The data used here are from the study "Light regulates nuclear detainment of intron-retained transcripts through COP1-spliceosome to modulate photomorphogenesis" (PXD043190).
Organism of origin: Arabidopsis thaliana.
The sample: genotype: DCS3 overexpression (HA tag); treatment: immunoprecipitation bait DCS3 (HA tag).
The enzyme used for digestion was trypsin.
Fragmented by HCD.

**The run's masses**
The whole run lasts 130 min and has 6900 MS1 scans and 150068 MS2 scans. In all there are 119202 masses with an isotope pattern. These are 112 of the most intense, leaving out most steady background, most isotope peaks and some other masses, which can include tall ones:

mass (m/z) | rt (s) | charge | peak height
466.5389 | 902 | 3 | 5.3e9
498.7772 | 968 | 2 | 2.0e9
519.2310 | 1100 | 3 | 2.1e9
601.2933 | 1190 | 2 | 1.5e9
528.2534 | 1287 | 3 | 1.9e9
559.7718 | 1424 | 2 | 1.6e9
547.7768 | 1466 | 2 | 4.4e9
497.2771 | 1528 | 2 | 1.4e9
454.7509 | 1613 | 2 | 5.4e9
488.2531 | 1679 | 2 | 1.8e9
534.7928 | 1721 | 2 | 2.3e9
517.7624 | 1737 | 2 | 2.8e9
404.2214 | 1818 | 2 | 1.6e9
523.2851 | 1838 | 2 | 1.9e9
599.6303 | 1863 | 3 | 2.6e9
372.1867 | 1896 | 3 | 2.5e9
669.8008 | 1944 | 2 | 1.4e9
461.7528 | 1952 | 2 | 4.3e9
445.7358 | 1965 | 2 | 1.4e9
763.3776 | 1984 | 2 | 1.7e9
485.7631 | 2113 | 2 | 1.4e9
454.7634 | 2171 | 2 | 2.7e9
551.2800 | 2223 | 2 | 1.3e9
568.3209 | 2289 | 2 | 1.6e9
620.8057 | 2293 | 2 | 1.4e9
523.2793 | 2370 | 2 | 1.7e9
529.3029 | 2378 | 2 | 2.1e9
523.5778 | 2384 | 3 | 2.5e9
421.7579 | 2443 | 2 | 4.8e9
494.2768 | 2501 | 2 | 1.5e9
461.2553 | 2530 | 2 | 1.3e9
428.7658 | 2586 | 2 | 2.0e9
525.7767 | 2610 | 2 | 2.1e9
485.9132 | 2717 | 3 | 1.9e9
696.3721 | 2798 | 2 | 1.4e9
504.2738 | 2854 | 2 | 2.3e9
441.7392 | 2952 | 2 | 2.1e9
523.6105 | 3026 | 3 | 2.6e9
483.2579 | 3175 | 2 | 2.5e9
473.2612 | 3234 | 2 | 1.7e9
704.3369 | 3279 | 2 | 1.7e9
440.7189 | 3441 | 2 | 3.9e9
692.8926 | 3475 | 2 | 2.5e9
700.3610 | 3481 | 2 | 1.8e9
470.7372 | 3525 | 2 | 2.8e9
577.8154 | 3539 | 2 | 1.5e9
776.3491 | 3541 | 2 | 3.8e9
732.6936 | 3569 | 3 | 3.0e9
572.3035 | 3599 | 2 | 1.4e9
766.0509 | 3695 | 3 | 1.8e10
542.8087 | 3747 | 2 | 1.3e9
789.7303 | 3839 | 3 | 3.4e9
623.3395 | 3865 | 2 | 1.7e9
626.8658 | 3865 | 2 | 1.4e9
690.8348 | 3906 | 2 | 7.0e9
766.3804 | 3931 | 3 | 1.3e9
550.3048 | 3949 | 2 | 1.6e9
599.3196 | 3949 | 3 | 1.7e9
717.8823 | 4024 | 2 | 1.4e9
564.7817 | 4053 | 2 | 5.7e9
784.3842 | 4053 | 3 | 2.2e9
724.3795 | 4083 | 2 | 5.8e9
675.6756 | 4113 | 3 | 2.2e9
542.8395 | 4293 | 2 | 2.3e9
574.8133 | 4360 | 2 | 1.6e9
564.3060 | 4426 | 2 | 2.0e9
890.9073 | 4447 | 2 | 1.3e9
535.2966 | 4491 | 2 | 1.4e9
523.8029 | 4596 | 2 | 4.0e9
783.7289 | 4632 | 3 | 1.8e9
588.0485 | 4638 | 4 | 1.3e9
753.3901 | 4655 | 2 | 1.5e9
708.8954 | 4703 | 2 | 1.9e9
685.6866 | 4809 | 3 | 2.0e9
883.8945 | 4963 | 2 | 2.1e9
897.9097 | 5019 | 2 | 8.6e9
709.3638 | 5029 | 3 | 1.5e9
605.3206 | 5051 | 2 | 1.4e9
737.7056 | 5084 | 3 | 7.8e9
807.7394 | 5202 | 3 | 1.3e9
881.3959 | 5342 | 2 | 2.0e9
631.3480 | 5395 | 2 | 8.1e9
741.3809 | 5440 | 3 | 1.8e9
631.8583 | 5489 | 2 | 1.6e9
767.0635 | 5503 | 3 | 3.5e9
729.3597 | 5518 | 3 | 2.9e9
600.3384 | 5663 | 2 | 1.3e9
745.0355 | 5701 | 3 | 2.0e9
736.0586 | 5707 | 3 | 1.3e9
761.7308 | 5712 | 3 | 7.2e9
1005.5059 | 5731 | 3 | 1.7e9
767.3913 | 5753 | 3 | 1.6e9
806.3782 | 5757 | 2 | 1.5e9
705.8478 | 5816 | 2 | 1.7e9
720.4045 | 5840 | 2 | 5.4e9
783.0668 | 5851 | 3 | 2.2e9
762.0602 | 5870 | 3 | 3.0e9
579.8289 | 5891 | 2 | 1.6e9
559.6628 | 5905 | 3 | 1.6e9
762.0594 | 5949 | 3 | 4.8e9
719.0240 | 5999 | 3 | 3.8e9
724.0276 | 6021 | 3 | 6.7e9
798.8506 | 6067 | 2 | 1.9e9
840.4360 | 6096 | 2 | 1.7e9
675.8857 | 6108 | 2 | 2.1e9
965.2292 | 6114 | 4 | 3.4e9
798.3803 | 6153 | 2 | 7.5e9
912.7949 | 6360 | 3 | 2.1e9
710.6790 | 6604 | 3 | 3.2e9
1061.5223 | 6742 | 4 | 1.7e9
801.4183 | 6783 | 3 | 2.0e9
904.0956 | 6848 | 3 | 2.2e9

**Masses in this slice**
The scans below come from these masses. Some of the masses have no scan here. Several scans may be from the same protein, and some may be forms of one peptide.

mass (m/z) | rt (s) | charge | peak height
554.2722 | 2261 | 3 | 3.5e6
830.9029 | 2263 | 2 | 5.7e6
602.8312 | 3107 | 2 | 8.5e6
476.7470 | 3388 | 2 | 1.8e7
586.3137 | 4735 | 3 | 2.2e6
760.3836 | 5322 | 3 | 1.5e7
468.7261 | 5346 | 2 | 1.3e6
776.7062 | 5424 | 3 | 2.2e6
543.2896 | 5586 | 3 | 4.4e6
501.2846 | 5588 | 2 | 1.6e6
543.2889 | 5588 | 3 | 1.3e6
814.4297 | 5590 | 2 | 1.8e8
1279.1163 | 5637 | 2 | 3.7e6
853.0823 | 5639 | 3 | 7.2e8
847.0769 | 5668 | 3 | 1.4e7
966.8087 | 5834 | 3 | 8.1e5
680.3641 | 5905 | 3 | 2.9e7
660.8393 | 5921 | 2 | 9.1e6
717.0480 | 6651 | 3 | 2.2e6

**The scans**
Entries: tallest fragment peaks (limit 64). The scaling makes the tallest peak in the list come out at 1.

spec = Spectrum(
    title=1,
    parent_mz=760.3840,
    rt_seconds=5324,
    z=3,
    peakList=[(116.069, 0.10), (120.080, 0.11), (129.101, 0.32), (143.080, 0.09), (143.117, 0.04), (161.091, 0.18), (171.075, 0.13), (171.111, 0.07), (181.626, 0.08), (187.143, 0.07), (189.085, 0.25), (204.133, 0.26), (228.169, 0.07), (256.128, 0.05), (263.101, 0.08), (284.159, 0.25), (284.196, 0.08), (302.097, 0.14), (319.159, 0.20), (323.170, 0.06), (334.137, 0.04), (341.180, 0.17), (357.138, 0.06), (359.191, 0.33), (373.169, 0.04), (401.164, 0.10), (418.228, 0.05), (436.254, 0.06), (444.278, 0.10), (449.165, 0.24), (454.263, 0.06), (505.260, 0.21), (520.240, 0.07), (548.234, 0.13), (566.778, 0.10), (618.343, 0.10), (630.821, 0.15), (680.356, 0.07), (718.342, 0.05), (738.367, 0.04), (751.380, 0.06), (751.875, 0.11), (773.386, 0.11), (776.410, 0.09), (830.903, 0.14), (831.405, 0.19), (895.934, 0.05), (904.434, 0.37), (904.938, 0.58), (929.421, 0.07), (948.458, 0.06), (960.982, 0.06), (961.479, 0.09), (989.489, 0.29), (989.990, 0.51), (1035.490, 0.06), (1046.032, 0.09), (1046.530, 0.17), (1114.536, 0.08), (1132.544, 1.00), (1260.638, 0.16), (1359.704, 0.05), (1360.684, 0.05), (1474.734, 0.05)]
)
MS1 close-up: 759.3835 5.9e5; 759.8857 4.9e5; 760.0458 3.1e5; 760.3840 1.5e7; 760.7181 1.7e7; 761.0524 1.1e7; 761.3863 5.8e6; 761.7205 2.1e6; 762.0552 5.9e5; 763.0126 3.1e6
Leading candidate: STLGIFDADVKPSGDSALSVDGK (99%)
Protein: Glyceraldehyde-3-phosphate dehydrogenase GAPA2, chloroplastic (GAPA2, Q9LPW0)
Explained peaks:
ion	m/z
imm(F)	120.080
y1-H2O	129.101
internal LG-CO	143.117
a2	161.091
b2-H2O	171.075
internal LG	171.111
b2	189.085
y2	204.133
internal VK	228.169
internal FD	263.101
b3-H2O	284.159
internal LGI	284.196
internal DAD	302.097
y3	319.159
internal FDA	334.137
b4-H2O	341.180
internal PSGD	357.138
b4	359.191
internal DADV	401.164
y4	418.228
internal FDAD	449.165
b5-H2O	454.263
y5	505.260
y12++	566.778
y6	618.343
y13++	630.821
y14++	680.356
y16++	773.386
y8	776.410
y17++	830.903
b17++	831.405
y18++	904.434
y18++ iso1	904.938
y10	948.458
y19++	960.982
y19++ iso1	961.479
y20++	989.489
y20++ iso1	989.990
y11	1035.490
y21++	1046.032
y21++ iso1	1046.530
y12-H2O	1114.536
y12	1132.544
y13	1260.638
y14	1359.704
y15	1474.734

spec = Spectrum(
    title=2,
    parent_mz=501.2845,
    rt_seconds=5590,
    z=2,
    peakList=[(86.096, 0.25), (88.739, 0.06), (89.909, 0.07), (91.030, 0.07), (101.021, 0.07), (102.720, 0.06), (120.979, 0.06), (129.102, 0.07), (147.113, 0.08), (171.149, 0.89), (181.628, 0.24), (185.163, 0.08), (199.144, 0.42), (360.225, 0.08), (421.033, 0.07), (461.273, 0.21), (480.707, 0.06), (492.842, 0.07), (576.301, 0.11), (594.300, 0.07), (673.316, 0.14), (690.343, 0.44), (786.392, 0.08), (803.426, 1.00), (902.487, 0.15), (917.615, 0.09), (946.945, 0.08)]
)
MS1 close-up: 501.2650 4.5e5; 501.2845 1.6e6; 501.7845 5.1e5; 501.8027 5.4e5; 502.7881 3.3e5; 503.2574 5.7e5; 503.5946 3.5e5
Leading candidate: VVINDTGGVK (99%)
Protein: Glyceraldehyde-3-phosphate dehydrogenase GAPA2, chloroplastic (GAPA2, Q9LPW0)
Explained peaks:
ion	m/z
imm(L/I)	86.096
y1-H2O	129.102
y1	147.113
a2	171.149
b2	199.144
y4	360.225
y5	461.273
y6	576.301
y7-NH3	673.316
y7	690.343
y8-NH3	786.392
y8	803.426
y9	902.487

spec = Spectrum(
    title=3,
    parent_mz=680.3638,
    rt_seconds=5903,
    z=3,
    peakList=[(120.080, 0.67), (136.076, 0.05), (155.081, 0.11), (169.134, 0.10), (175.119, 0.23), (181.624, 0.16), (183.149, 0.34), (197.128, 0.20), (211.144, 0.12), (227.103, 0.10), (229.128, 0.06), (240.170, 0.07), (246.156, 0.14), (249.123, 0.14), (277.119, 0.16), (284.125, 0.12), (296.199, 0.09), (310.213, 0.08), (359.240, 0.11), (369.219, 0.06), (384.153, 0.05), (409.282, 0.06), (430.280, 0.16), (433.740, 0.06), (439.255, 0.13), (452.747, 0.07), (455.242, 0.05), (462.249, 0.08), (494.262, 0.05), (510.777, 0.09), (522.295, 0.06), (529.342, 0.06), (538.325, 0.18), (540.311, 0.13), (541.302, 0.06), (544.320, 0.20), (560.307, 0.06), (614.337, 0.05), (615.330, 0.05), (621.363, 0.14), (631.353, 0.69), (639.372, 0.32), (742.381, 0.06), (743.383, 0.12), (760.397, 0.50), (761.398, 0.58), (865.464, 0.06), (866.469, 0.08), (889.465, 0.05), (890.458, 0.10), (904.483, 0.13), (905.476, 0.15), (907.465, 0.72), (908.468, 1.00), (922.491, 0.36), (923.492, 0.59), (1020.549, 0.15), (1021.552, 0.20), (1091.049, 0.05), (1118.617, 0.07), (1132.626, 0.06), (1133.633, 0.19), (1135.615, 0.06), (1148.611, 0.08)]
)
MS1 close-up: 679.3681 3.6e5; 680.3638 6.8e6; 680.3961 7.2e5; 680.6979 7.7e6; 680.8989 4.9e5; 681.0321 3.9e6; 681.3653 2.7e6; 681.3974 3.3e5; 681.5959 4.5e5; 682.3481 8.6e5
Leading candidate: VPVLETPEGPIFESNAIAR (99%)
Protein: Probable elongation factor 1-gamma 2 (At1g57720, Q9FVT2)
Explained peaks:
ion	m/z
imm(F)	120.080
internal GP	155.081
a2	169.134
y1	175.119
internal PI-CO	183.149
b2	197.128
internal PI	211.144
internal PE	227.103
y2-NH3	229.128
y2	246.156
internal FE-CO	249.123
internal FE	277.119
internal PEG	284.125
b3	296.199
internal PVL	310.213
y3	359.240
b4	409.282
y4	430.280
internal PVLE	439.255
internal PEGPI	494.262
y9++	510.777
b5	538.325
y5	544.320
b6-H2O	621.363
y6	631.353
b6	639.372
y7-H2O	742.381
y7	760.397
b8	865.464
b9-H2O	904.483
y8	907.465
b9	922.491
y9	1020.549
b11	1132.626

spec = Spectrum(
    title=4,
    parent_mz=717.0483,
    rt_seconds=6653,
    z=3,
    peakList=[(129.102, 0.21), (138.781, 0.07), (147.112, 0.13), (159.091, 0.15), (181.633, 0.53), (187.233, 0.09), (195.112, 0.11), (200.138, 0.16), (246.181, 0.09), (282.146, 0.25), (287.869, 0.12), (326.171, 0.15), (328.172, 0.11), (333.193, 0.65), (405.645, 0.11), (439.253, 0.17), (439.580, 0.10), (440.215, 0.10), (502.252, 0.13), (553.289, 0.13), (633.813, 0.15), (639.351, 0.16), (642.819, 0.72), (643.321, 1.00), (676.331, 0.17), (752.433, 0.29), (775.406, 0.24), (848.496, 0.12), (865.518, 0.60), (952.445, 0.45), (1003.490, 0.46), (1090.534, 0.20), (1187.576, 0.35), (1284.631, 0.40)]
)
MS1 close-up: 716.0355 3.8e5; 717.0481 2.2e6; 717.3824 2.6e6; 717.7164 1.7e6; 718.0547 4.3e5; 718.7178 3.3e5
Leading candidate: AKNPLDLLPPSPMVLDDWK (99%)
Protein: Probable elongation factor 1-gamma 2 (At1g57720, Q9FVT2) (or a close relative)
Explained peaks:
ion	m/z
y1-H2O	129.102
y1	147.112
imm(W)	159.091
internal PP	195.112
b2	200.138
internal PPS	282.146
internal PLD	326.171
internal PMV	328.172
y2	333.193
internal PLDL	439.253
internal NPLD	440.215
y8++	502.252
y11-H2O++	633.813
b6	639.351
y11++	642.819
y11++ iso1	643.321
y5	676.331
b7	752.433
y6	775.406
b8-NH3	848.496
b8	865.518
y8	1003.490
y9	1090.534
y10	1187.576
y11	1284.631

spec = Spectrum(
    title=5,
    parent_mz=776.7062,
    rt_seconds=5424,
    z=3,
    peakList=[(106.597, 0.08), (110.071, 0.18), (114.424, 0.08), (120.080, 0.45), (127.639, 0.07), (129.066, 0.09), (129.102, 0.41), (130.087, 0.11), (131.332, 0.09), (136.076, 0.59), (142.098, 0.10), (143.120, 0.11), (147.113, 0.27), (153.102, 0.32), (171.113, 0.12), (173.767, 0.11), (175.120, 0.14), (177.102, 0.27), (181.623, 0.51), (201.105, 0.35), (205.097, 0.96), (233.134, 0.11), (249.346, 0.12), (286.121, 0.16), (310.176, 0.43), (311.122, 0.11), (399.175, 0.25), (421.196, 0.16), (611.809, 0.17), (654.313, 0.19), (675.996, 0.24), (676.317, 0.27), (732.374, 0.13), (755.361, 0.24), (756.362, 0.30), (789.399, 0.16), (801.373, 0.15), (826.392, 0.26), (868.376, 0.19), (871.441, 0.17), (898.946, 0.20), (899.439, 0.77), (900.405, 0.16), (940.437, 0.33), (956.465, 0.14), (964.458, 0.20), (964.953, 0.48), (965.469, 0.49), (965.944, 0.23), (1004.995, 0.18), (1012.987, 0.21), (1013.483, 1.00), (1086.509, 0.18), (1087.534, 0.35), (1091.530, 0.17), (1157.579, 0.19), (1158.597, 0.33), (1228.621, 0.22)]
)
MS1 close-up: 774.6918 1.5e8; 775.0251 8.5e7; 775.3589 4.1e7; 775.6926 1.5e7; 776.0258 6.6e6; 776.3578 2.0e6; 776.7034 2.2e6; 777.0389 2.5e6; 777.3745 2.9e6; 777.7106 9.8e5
Leading candidate: FGVPMGYGGPHAAFLATSQEYK (99%)
Protein: Glycine dehydrogenase (decarboxylating) 1, mitochondrial (GLDP1, Q94B78) (or a close relative)
Explained peaks:
ion	m/z
imm(H)	110.071
imm(F)	120.080
y1-H2O	129.102
y1-NH3	130.087
imm(Y)	136.076
y1	147.113
a2	177.102
b2	205.097
internal PMG	286.121
y2	310.176
y5	654.313
y6	755.361
y7	826.392
y17++	898.946
y18++	964.458
y19++	1012.987
y10	1157.579
y11	1228.621

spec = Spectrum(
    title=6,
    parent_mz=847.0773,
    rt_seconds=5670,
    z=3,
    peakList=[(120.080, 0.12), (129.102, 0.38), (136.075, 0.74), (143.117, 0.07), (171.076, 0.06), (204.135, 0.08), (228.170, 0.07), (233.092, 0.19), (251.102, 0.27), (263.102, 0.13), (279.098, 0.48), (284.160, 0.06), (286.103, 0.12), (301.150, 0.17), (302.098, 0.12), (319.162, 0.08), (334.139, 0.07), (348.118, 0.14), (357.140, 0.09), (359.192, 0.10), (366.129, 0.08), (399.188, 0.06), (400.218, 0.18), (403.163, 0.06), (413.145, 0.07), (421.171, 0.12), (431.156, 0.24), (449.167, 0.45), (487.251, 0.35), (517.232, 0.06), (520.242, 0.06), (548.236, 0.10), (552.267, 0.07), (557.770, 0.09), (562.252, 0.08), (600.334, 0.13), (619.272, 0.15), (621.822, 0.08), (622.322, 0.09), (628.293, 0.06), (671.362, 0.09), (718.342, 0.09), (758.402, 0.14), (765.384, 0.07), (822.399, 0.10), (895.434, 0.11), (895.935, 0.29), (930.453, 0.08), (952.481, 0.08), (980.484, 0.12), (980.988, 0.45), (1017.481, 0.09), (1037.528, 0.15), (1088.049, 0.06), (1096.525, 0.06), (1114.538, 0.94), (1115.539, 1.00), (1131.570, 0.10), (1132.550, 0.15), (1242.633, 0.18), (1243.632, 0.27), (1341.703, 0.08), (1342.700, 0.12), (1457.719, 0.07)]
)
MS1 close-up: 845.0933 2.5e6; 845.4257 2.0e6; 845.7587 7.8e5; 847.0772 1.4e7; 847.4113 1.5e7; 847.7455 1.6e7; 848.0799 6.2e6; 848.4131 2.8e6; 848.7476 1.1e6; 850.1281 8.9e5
Leading candidate: unidentified

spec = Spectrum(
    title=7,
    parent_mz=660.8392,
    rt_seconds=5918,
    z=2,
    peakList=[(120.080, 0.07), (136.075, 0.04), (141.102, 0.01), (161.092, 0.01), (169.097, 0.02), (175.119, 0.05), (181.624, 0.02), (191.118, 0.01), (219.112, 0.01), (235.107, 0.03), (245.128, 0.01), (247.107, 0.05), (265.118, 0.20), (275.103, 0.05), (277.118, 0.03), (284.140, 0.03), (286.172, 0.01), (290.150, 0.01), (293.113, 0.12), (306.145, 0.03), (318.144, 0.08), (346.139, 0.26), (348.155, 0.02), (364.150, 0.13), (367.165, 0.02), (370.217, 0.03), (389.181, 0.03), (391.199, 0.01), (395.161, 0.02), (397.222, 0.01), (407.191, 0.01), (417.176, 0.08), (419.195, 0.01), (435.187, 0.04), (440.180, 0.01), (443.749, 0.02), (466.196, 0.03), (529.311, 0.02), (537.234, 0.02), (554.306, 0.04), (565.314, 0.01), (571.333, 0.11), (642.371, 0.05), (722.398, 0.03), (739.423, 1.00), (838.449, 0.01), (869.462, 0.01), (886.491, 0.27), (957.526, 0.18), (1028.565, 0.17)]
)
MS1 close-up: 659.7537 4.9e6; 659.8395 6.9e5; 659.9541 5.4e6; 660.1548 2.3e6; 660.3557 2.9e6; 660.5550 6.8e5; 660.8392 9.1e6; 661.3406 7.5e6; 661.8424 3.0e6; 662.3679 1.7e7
Leading candidate: EYAAFPAPWLR (99%)
Protein: Glycine dehydrogenase (decarboxylating) 1, mitochondrial (GLDP1, Q94B78) (or a close relative)
Explained peaks:
ion	m/z
imm(F)	120.080
imm(Y)	136.075
internal PA-CO	141.102
internal PA	169.097
y1	175.119
internal AF-CO	191.118
internal AF	219.112
internal YA	235.107
internal FP	245.128
a2	265.118
b2-H2O	275.103
internal PW	284.140
internal AAF	290.150
b2	293.113
internal YAA	306.145
b3-H2O	346.139
b3	364.150
y6++	370.217
internal PWL	397.222
a4	407.191
b4-H2O	417.176
b4	435.187
y7++	443.749
y4-NH3	554.306
internal PAPWL	565.314
y4	571.333
y5	642.371
y6-NH3	722.398
y6	739.423
y7-NH3	869.462
y7	886.491
y8	957.526
y9	1028.565

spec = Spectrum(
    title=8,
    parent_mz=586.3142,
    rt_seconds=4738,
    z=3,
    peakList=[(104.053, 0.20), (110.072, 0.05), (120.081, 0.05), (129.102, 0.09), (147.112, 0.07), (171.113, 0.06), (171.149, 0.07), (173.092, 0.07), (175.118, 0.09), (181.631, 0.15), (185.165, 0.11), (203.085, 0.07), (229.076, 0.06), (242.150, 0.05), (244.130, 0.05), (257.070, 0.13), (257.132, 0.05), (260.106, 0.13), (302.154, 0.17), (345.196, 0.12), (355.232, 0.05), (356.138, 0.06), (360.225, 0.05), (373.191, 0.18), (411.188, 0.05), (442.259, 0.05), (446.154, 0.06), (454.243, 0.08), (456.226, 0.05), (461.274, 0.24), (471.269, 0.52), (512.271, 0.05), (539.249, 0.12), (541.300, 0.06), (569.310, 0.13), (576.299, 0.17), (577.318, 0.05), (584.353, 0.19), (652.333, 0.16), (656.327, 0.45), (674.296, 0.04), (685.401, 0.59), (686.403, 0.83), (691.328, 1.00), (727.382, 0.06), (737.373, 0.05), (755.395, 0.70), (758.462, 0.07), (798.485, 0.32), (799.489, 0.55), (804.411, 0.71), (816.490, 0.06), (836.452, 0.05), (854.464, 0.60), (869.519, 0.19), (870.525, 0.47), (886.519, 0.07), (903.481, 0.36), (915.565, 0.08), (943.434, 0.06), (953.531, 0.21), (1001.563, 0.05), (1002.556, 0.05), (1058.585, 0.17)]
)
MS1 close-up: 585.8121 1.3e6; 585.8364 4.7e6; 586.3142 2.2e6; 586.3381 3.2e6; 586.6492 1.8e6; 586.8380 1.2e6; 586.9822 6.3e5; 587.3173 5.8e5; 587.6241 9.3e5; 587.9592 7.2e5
Against scan 2, the neutral mass is about 755.37 Da heavier. Shared peaks include that scan's y1, y4, y5 and y6.
Leading candidate: KDSPLDVVVIN[Deamidated]DTGGVK (99%)
Protein: Glyceraldehyde-3-phosphate dehydrogenase GAPA2, chloroplastic (GAPA2, Q9LPW0)
Explained peaks:
ion	m/z
y1-H2O	129.102
y1	147.112
b2	244.130
y4	360.225
b4-NH3	411.188
y5	461.274
b5	541.300
y6	576.299
b6	656.327
y7-NH3	674.296
y7	691.328
b7	755.395
y8	804.411
b8-H2O	836.452
b8	854.464
y9	903.481
b9	953.531
y10	1002.556

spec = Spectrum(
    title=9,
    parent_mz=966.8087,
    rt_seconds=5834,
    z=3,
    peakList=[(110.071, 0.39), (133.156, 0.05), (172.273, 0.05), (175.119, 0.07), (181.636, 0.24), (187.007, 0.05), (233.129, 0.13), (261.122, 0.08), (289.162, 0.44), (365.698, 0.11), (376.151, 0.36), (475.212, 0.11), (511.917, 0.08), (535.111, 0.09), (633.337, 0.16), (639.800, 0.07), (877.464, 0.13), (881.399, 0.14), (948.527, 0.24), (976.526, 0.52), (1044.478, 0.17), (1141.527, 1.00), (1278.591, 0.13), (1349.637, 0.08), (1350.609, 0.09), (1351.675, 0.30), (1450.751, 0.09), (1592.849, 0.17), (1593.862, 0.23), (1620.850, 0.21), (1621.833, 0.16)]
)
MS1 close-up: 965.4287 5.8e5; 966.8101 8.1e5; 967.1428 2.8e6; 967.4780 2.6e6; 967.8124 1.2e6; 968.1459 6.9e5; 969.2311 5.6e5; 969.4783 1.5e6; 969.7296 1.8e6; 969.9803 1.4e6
Leading candidate: RAELYPFVPYDVVAHPYASGVYDNR (99%)
Protein: Heavy metal-associated isoprenylated plant protein 25 (HIPP25, O49613)
Explained peaks:
ion	m/z
imm(H)	110.071
y1	175.119
internal YP-CO	233.129
internal YP	261.122
y2	289.162
b6++	365.698
internal PYD	376.151
b5	633.337
y11++	639.800
b7	877.464
a8	948.527
b8	976.526
y9	1044.478
y10	1141.527
y11	1278.591
y12	1349.637
b11	1351.675
b12	1450.751
a14	1592.849
a14 iso1	1593.862
b14	1620.850

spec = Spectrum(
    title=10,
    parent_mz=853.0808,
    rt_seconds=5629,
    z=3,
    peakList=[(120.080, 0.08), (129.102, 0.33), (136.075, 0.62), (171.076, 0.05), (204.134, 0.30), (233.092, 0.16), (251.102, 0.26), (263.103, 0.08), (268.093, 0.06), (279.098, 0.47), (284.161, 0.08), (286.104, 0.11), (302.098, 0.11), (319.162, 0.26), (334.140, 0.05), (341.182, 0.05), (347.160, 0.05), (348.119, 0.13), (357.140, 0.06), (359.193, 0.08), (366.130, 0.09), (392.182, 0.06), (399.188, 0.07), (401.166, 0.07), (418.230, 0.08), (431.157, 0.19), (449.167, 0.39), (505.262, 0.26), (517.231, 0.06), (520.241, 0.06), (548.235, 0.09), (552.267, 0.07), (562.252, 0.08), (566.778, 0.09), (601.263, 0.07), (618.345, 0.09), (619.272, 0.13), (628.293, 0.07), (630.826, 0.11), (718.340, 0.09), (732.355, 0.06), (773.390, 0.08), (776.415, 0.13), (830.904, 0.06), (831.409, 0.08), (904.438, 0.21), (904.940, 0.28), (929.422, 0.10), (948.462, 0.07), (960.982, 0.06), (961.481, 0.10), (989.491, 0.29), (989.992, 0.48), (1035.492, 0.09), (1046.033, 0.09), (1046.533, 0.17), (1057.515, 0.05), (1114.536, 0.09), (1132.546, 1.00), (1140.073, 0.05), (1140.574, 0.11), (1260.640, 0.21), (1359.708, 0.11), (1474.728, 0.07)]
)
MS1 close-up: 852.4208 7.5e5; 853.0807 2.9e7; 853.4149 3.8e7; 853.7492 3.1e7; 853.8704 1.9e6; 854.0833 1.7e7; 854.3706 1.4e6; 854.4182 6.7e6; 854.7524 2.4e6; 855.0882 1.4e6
Against scan 1, this peptide measures about 278.09 Da heavier. Shared peaks include scan 1's y14, y15, y16++, y17++, y18++, y19++, y20++ and y21++.
Leading candidate: YDSTLGIFDADVKPSGDSALSVDGK (99%)
Protein: Glyceraldehyde-3-phosphate dehydrogenase GAPA2, chloroplastic (GAPA2, Q9LPW0)
Explained peaks:
ion	m/z
imm(F)	120.080
y1-H2O	129.102
imm(Y)	136.075
y2	204.134
a2	251.102
internal FD	263.103
b2	279.098
internal DAD	302.098
y3	319.162
internal FDA	334.140
b3-H2O	348.119
internal PSGD	357.140
internal STLG	359.193
b3	366.130
internal DADV	401.166
y4	418.230
b4-H2O	449.167
y5	505.262
b5-H2O	562.252
y12++	566.778
y6	618.345
b6-H2O	619.272
y13++	630.826
b7-H2O	732.355
y16++	773.390
y8	776.415
y17++	830.904
y17++ iso1	831.409
y18++	904.438
y18++ iso1	904.940
y10	948.462
y19++	960.982
y19++ iso1	961.481
y20++	989.491
y20++ iso1	989.992
y11	1035.492
y21++	1046.033
y21++ iso1	1046.533
y12-H2O	1114.536
y12	1132.546
y23++	1140.073
y23++ iso1	1140.574
y13	1260.640
y14	1359.708
y15	1474.728

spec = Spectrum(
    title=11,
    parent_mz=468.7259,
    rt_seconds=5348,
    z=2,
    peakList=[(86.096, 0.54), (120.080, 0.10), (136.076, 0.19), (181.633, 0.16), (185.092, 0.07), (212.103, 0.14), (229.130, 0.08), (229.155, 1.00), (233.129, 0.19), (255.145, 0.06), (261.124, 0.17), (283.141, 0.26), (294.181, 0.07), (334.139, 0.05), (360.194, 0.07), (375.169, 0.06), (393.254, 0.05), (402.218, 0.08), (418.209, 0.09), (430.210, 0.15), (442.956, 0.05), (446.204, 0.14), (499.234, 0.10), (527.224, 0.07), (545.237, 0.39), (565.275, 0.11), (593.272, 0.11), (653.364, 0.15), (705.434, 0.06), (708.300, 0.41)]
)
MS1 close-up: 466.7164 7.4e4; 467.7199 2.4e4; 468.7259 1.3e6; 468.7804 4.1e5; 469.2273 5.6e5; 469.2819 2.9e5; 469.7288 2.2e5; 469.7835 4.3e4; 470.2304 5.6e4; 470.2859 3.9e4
Leading candidate: YPGGAFDPL (98%)
Protein: Chlorophyll a-b binding protein 2.4, chloroplastic (LHCB2.4, Q9XF87) (or a close relative)
Explained peaks:
ion	m/z
imm(L/I)	86.096
imm(F)	120.080
imm(Y)	136.076
internal PGG	212.103
y2	229.155
a2	233.129
b2	261.124
internal PGGA	283.141
internal AFD	334.139
b4	375.169
a5	418.209
internal PGGAF	430.210
b5	446.204
internal PGGAFD	545.237
a6	565.275
b6	593.272
b7	708.300

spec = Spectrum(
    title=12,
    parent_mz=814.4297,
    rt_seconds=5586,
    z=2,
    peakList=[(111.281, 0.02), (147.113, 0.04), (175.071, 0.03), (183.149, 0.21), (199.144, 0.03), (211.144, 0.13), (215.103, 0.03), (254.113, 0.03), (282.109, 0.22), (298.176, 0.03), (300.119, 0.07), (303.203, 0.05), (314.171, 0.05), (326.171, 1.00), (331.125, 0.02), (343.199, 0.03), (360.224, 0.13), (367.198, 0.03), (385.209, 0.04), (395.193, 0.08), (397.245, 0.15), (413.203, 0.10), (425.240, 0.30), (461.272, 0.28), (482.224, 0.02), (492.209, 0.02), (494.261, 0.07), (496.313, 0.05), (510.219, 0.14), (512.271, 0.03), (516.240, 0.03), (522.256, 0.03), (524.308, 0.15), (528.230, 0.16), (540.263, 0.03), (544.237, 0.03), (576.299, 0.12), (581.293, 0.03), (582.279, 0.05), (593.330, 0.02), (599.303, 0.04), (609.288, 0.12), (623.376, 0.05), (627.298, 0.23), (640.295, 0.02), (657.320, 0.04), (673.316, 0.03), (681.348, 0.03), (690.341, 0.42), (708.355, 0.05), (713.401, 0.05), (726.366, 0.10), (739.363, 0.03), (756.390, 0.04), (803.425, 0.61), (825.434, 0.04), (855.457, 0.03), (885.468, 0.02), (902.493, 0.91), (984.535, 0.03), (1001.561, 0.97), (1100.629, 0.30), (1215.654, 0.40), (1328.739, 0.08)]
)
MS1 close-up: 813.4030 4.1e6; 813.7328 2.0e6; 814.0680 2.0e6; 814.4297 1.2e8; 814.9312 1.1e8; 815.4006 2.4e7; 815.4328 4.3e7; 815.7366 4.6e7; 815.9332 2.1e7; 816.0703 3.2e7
Against scan 2, the neutral mass is about 626.29 Da heavier. Shared peaks include that scan's y1, y4, y5, y6, y7, y8 and y9. Shifted by that mass: that scan's b2 to 825.434 (b8 here).
Leading candidate: DSPLDVVVINDTGGVK (99%)
Protein: Glyceraldehyde-3-phosphate dehydrogenase GAPA2, chloroplastic (GAPA2, Q9LPW0)
Explained peaks:
ion	m/z
y1	147.113
a2	175.071
internal PL-CO	183.149
internal VV	199.144
internal PL	211.144
internal DV	215.103
b3-H2O	282.109
internal SPL	298.176
b3	300.119
y3	303.203
internal DVV	314.171
internal PLD	326.171
internal NDT	331.125
y4-NH3	343.199
y4	360.224
a4	385.209
b4-H2O	395.193
b4	413.203
internal PLDV	425.240
y5	461.272
b5-H2O	510.219
internal PLDVV	524.308
b5	528.230
y6	576.299
a6	599.303
b6-H2O	609.288
internal PLDVVV	623.376
b6	627.298
y7-NH3	673.316
y7	690.341
b7-H2O	708.355
y14++	713.401
b7	726.366
y8	803.425
b8	825.434
y9-NH3	885.468
y9	902.493
y10-NH3	984.535
y10	1001.561
y11	1100.629
y12	1215.654
y13	1328.739

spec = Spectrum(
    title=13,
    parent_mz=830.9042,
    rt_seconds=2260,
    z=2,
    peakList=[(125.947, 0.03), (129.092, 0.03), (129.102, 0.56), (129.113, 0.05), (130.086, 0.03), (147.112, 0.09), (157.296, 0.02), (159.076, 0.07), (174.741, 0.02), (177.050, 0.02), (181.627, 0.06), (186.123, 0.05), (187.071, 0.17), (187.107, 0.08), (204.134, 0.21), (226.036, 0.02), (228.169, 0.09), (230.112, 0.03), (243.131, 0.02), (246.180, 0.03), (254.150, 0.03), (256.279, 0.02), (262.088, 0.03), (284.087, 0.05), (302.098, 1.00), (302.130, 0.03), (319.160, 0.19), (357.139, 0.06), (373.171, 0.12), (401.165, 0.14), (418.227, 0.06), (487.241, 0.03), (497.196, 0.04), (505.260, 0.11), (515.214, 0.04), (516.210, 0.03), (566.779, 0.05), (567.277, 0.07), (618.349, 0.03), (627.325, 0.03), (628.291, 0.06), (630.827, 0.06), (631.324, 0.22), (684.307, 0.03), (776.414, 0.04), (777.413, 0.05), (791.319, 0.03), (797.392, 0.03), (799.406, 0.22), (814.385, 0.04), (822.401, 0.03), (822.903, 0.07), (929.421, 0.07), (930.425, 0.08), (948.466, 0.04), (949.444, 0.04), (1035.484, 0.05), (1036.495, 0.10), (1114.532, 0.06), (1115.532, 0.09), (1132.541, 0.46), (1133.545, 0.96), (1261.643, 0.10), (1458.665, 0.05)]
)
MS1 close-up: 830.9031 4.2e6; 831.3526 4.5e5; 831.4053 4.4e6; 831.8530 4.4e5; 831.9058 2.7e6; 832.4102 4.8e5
Compared with scan 1, this peptide measures about 618.34 Da lighter. The peaks in common include that scan's y5, y6, y8, y10, y11, y12, y12++ and y13++.
Leading candidate: DADVKPSGDSALSVDGK (99%)
Protein: Glyceraldehyde-3-phosphate dehydrogenase GAPA2, chloroplastic (GAPA2, Q9LPW0)
Explained peaks:
ion	m/z
y1-H2O	129.102
y1-NH3	130.086
y1	147.112
a2	159.076
y2-H2O	186.123
b2	187.071
y2-NH3	187.107
y2	204.134
internal VK	228.169
b3-H2O	284.087
b3	302.098
y3-NH3	302.130
y3	319.160
internal PSGD	357.139
a4	373.171
b4	401.165
y4	418.227
y5	505.260
y12++	566.779
y6	618.349
y13++	630.827
y8	776.414
p-NH3++	822.401
y10	948.466
y11	1035.484
y12-H2O	1114.532
y12-NH3	1115.532
y12	1132.541

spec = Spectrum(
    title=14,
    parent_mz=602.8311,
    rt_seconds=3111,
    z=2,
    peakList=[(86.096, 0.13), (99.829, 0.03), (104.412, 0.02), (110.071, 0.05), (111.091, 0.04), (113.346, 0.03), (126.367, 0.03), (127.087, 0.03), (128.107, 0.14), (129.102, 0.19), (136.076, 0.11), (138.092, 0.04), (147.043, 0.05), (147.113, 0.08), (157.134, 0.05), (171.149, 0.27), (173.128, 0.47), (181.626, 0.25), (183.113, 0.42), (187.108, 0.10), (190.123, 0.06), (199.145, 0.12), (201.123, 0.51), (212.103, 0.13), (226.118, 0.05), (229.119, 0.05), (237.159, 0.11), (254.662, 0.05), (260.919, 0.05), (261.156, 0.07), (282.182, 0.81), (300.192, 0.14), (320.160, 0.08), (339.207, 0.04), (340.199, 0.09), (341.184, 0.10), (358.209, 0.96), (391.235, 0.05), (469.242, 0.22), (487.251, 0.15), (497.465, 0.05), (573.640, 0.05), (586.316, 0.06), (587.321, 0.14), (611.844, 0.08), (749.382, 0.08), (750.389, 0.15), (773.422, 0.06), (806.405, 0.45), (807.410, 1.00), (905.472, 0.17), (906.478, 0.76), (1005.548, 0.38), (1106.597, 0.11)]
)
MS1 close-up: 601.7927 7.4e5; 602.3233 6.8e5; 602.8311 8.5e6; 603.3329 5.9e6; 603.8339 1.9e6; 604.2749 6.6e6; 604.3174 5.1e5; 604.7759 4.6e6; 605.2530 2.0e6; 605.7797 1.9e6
Leading candidate: VTVVGYVEPNK (99%)
Protein: Heavy metal-associated isoprenylated plant protein 25 (HIPP25, O49613)
Explained peaks:
ion	m/z
y1-H2O	129.102
imm(Y)	136.076
y1	147.113
internal VV-CO	171.149
a2	173.128
b2-H2O	183.113
internal VV	199.145
b2	201.123
internal PN	212.103
internal VE	229.119
y2	261.156
b3-H2O	282.182
b3	300.192
internal VGY	320.160
y3-H2O	340.199
y3-NH3	341.184
y3	358.209
y4-H2O	469.242
y4	487.251
y5	586.316
y6	749.382
y7	806.405
y8	905.472

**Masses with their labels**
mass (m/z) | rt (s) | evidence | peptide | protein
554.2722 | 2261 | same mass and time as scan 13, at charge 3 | DADVKPSGDSALSVDGK | GAPA2
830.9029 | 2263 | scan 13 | DADVKPSGDSALSVDGK | GAPA2
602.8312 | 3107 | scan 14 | VTVVGYVEPNK | HIPP25
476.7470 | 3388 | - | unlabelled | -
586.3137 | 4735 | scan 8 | KDSPLDVVVIN[Deamidated]DTGGVK | GAPA2
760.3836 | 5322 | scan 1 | STLGIFDADVKPSGDSALSVDGK | GAPA2
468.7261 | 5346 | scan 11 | YPGGAFDPL | LHCB2.4 (or a close relative)
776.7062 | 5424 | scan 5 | FGVPMGYGGPHAAFLATSQEYK | GLDP1 (or a close relative)
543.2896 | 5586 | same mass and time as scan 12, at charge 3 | DSPLDVVVINDTGGVK | GAPA2
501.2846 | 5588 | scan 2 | VVINDTGGVK | GAPA2
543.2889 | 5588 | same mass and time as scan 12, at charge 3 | DSPLDVVVINDTGGVK | GAPA2
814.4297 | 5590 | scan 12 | DSPLDVVVINDTGGVK | GAPA2
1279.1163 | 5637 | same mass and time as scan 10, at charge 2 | YDSTLGIFDADVKPSGDSALSVDGK | GAPA2
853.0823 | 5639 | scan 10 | YDSTLGIFDADVKPSGDSALSVDGK | GAPA2
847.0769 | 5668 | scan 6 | unlabelled | -
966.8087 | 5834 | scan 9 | RAELYPFVPYDVVAHPYASGVYDNR | HIPP25
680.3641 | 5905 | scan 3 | VPVLETPEGPIFESNAIAR | At1g57720
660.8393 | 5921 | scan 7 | EYAAFPAPWLR | GLDP1 (or a close relative)
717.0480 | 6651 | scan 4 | AKNPLDLLPPSPMVLDDWK | At1g57720 (or a close relative)

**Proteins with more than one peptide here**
- Scans 1, 2, 8, 10, 12 and 13: 6 peptides of Glyceraldehyde-3-phosphate dehydrogenase GAPA2, chloroplastic (GAPA2, Q9LPW0). These scans cover residues 87-103 and 111-135 of its 399 residues.
- Scans 3 and 4: 2 peptides of Probable elongation factor 1-gamma 2 (At1g57720, Q9FVT2). These scans cover residues 54-72 and 253-271 of its 413 residues. 1 of the peptides could also come from a close relative.
- Scans 5 and 7: 2 peptides of Glycine dehydrogenase (decarboxylating) 1, mitochondrial (GLDP1, Q94B78). These scans cover residues 340-361 and 990-1000 of its 1037 residues. Each could also come from a close relative.
- Scans 9 and 14: 2 peptides of Heavy metal-associated isoprenylated plant protein 25 (HIPP25, O49613). These scans cover residues 64-74 and 86-110 of its 153 residues.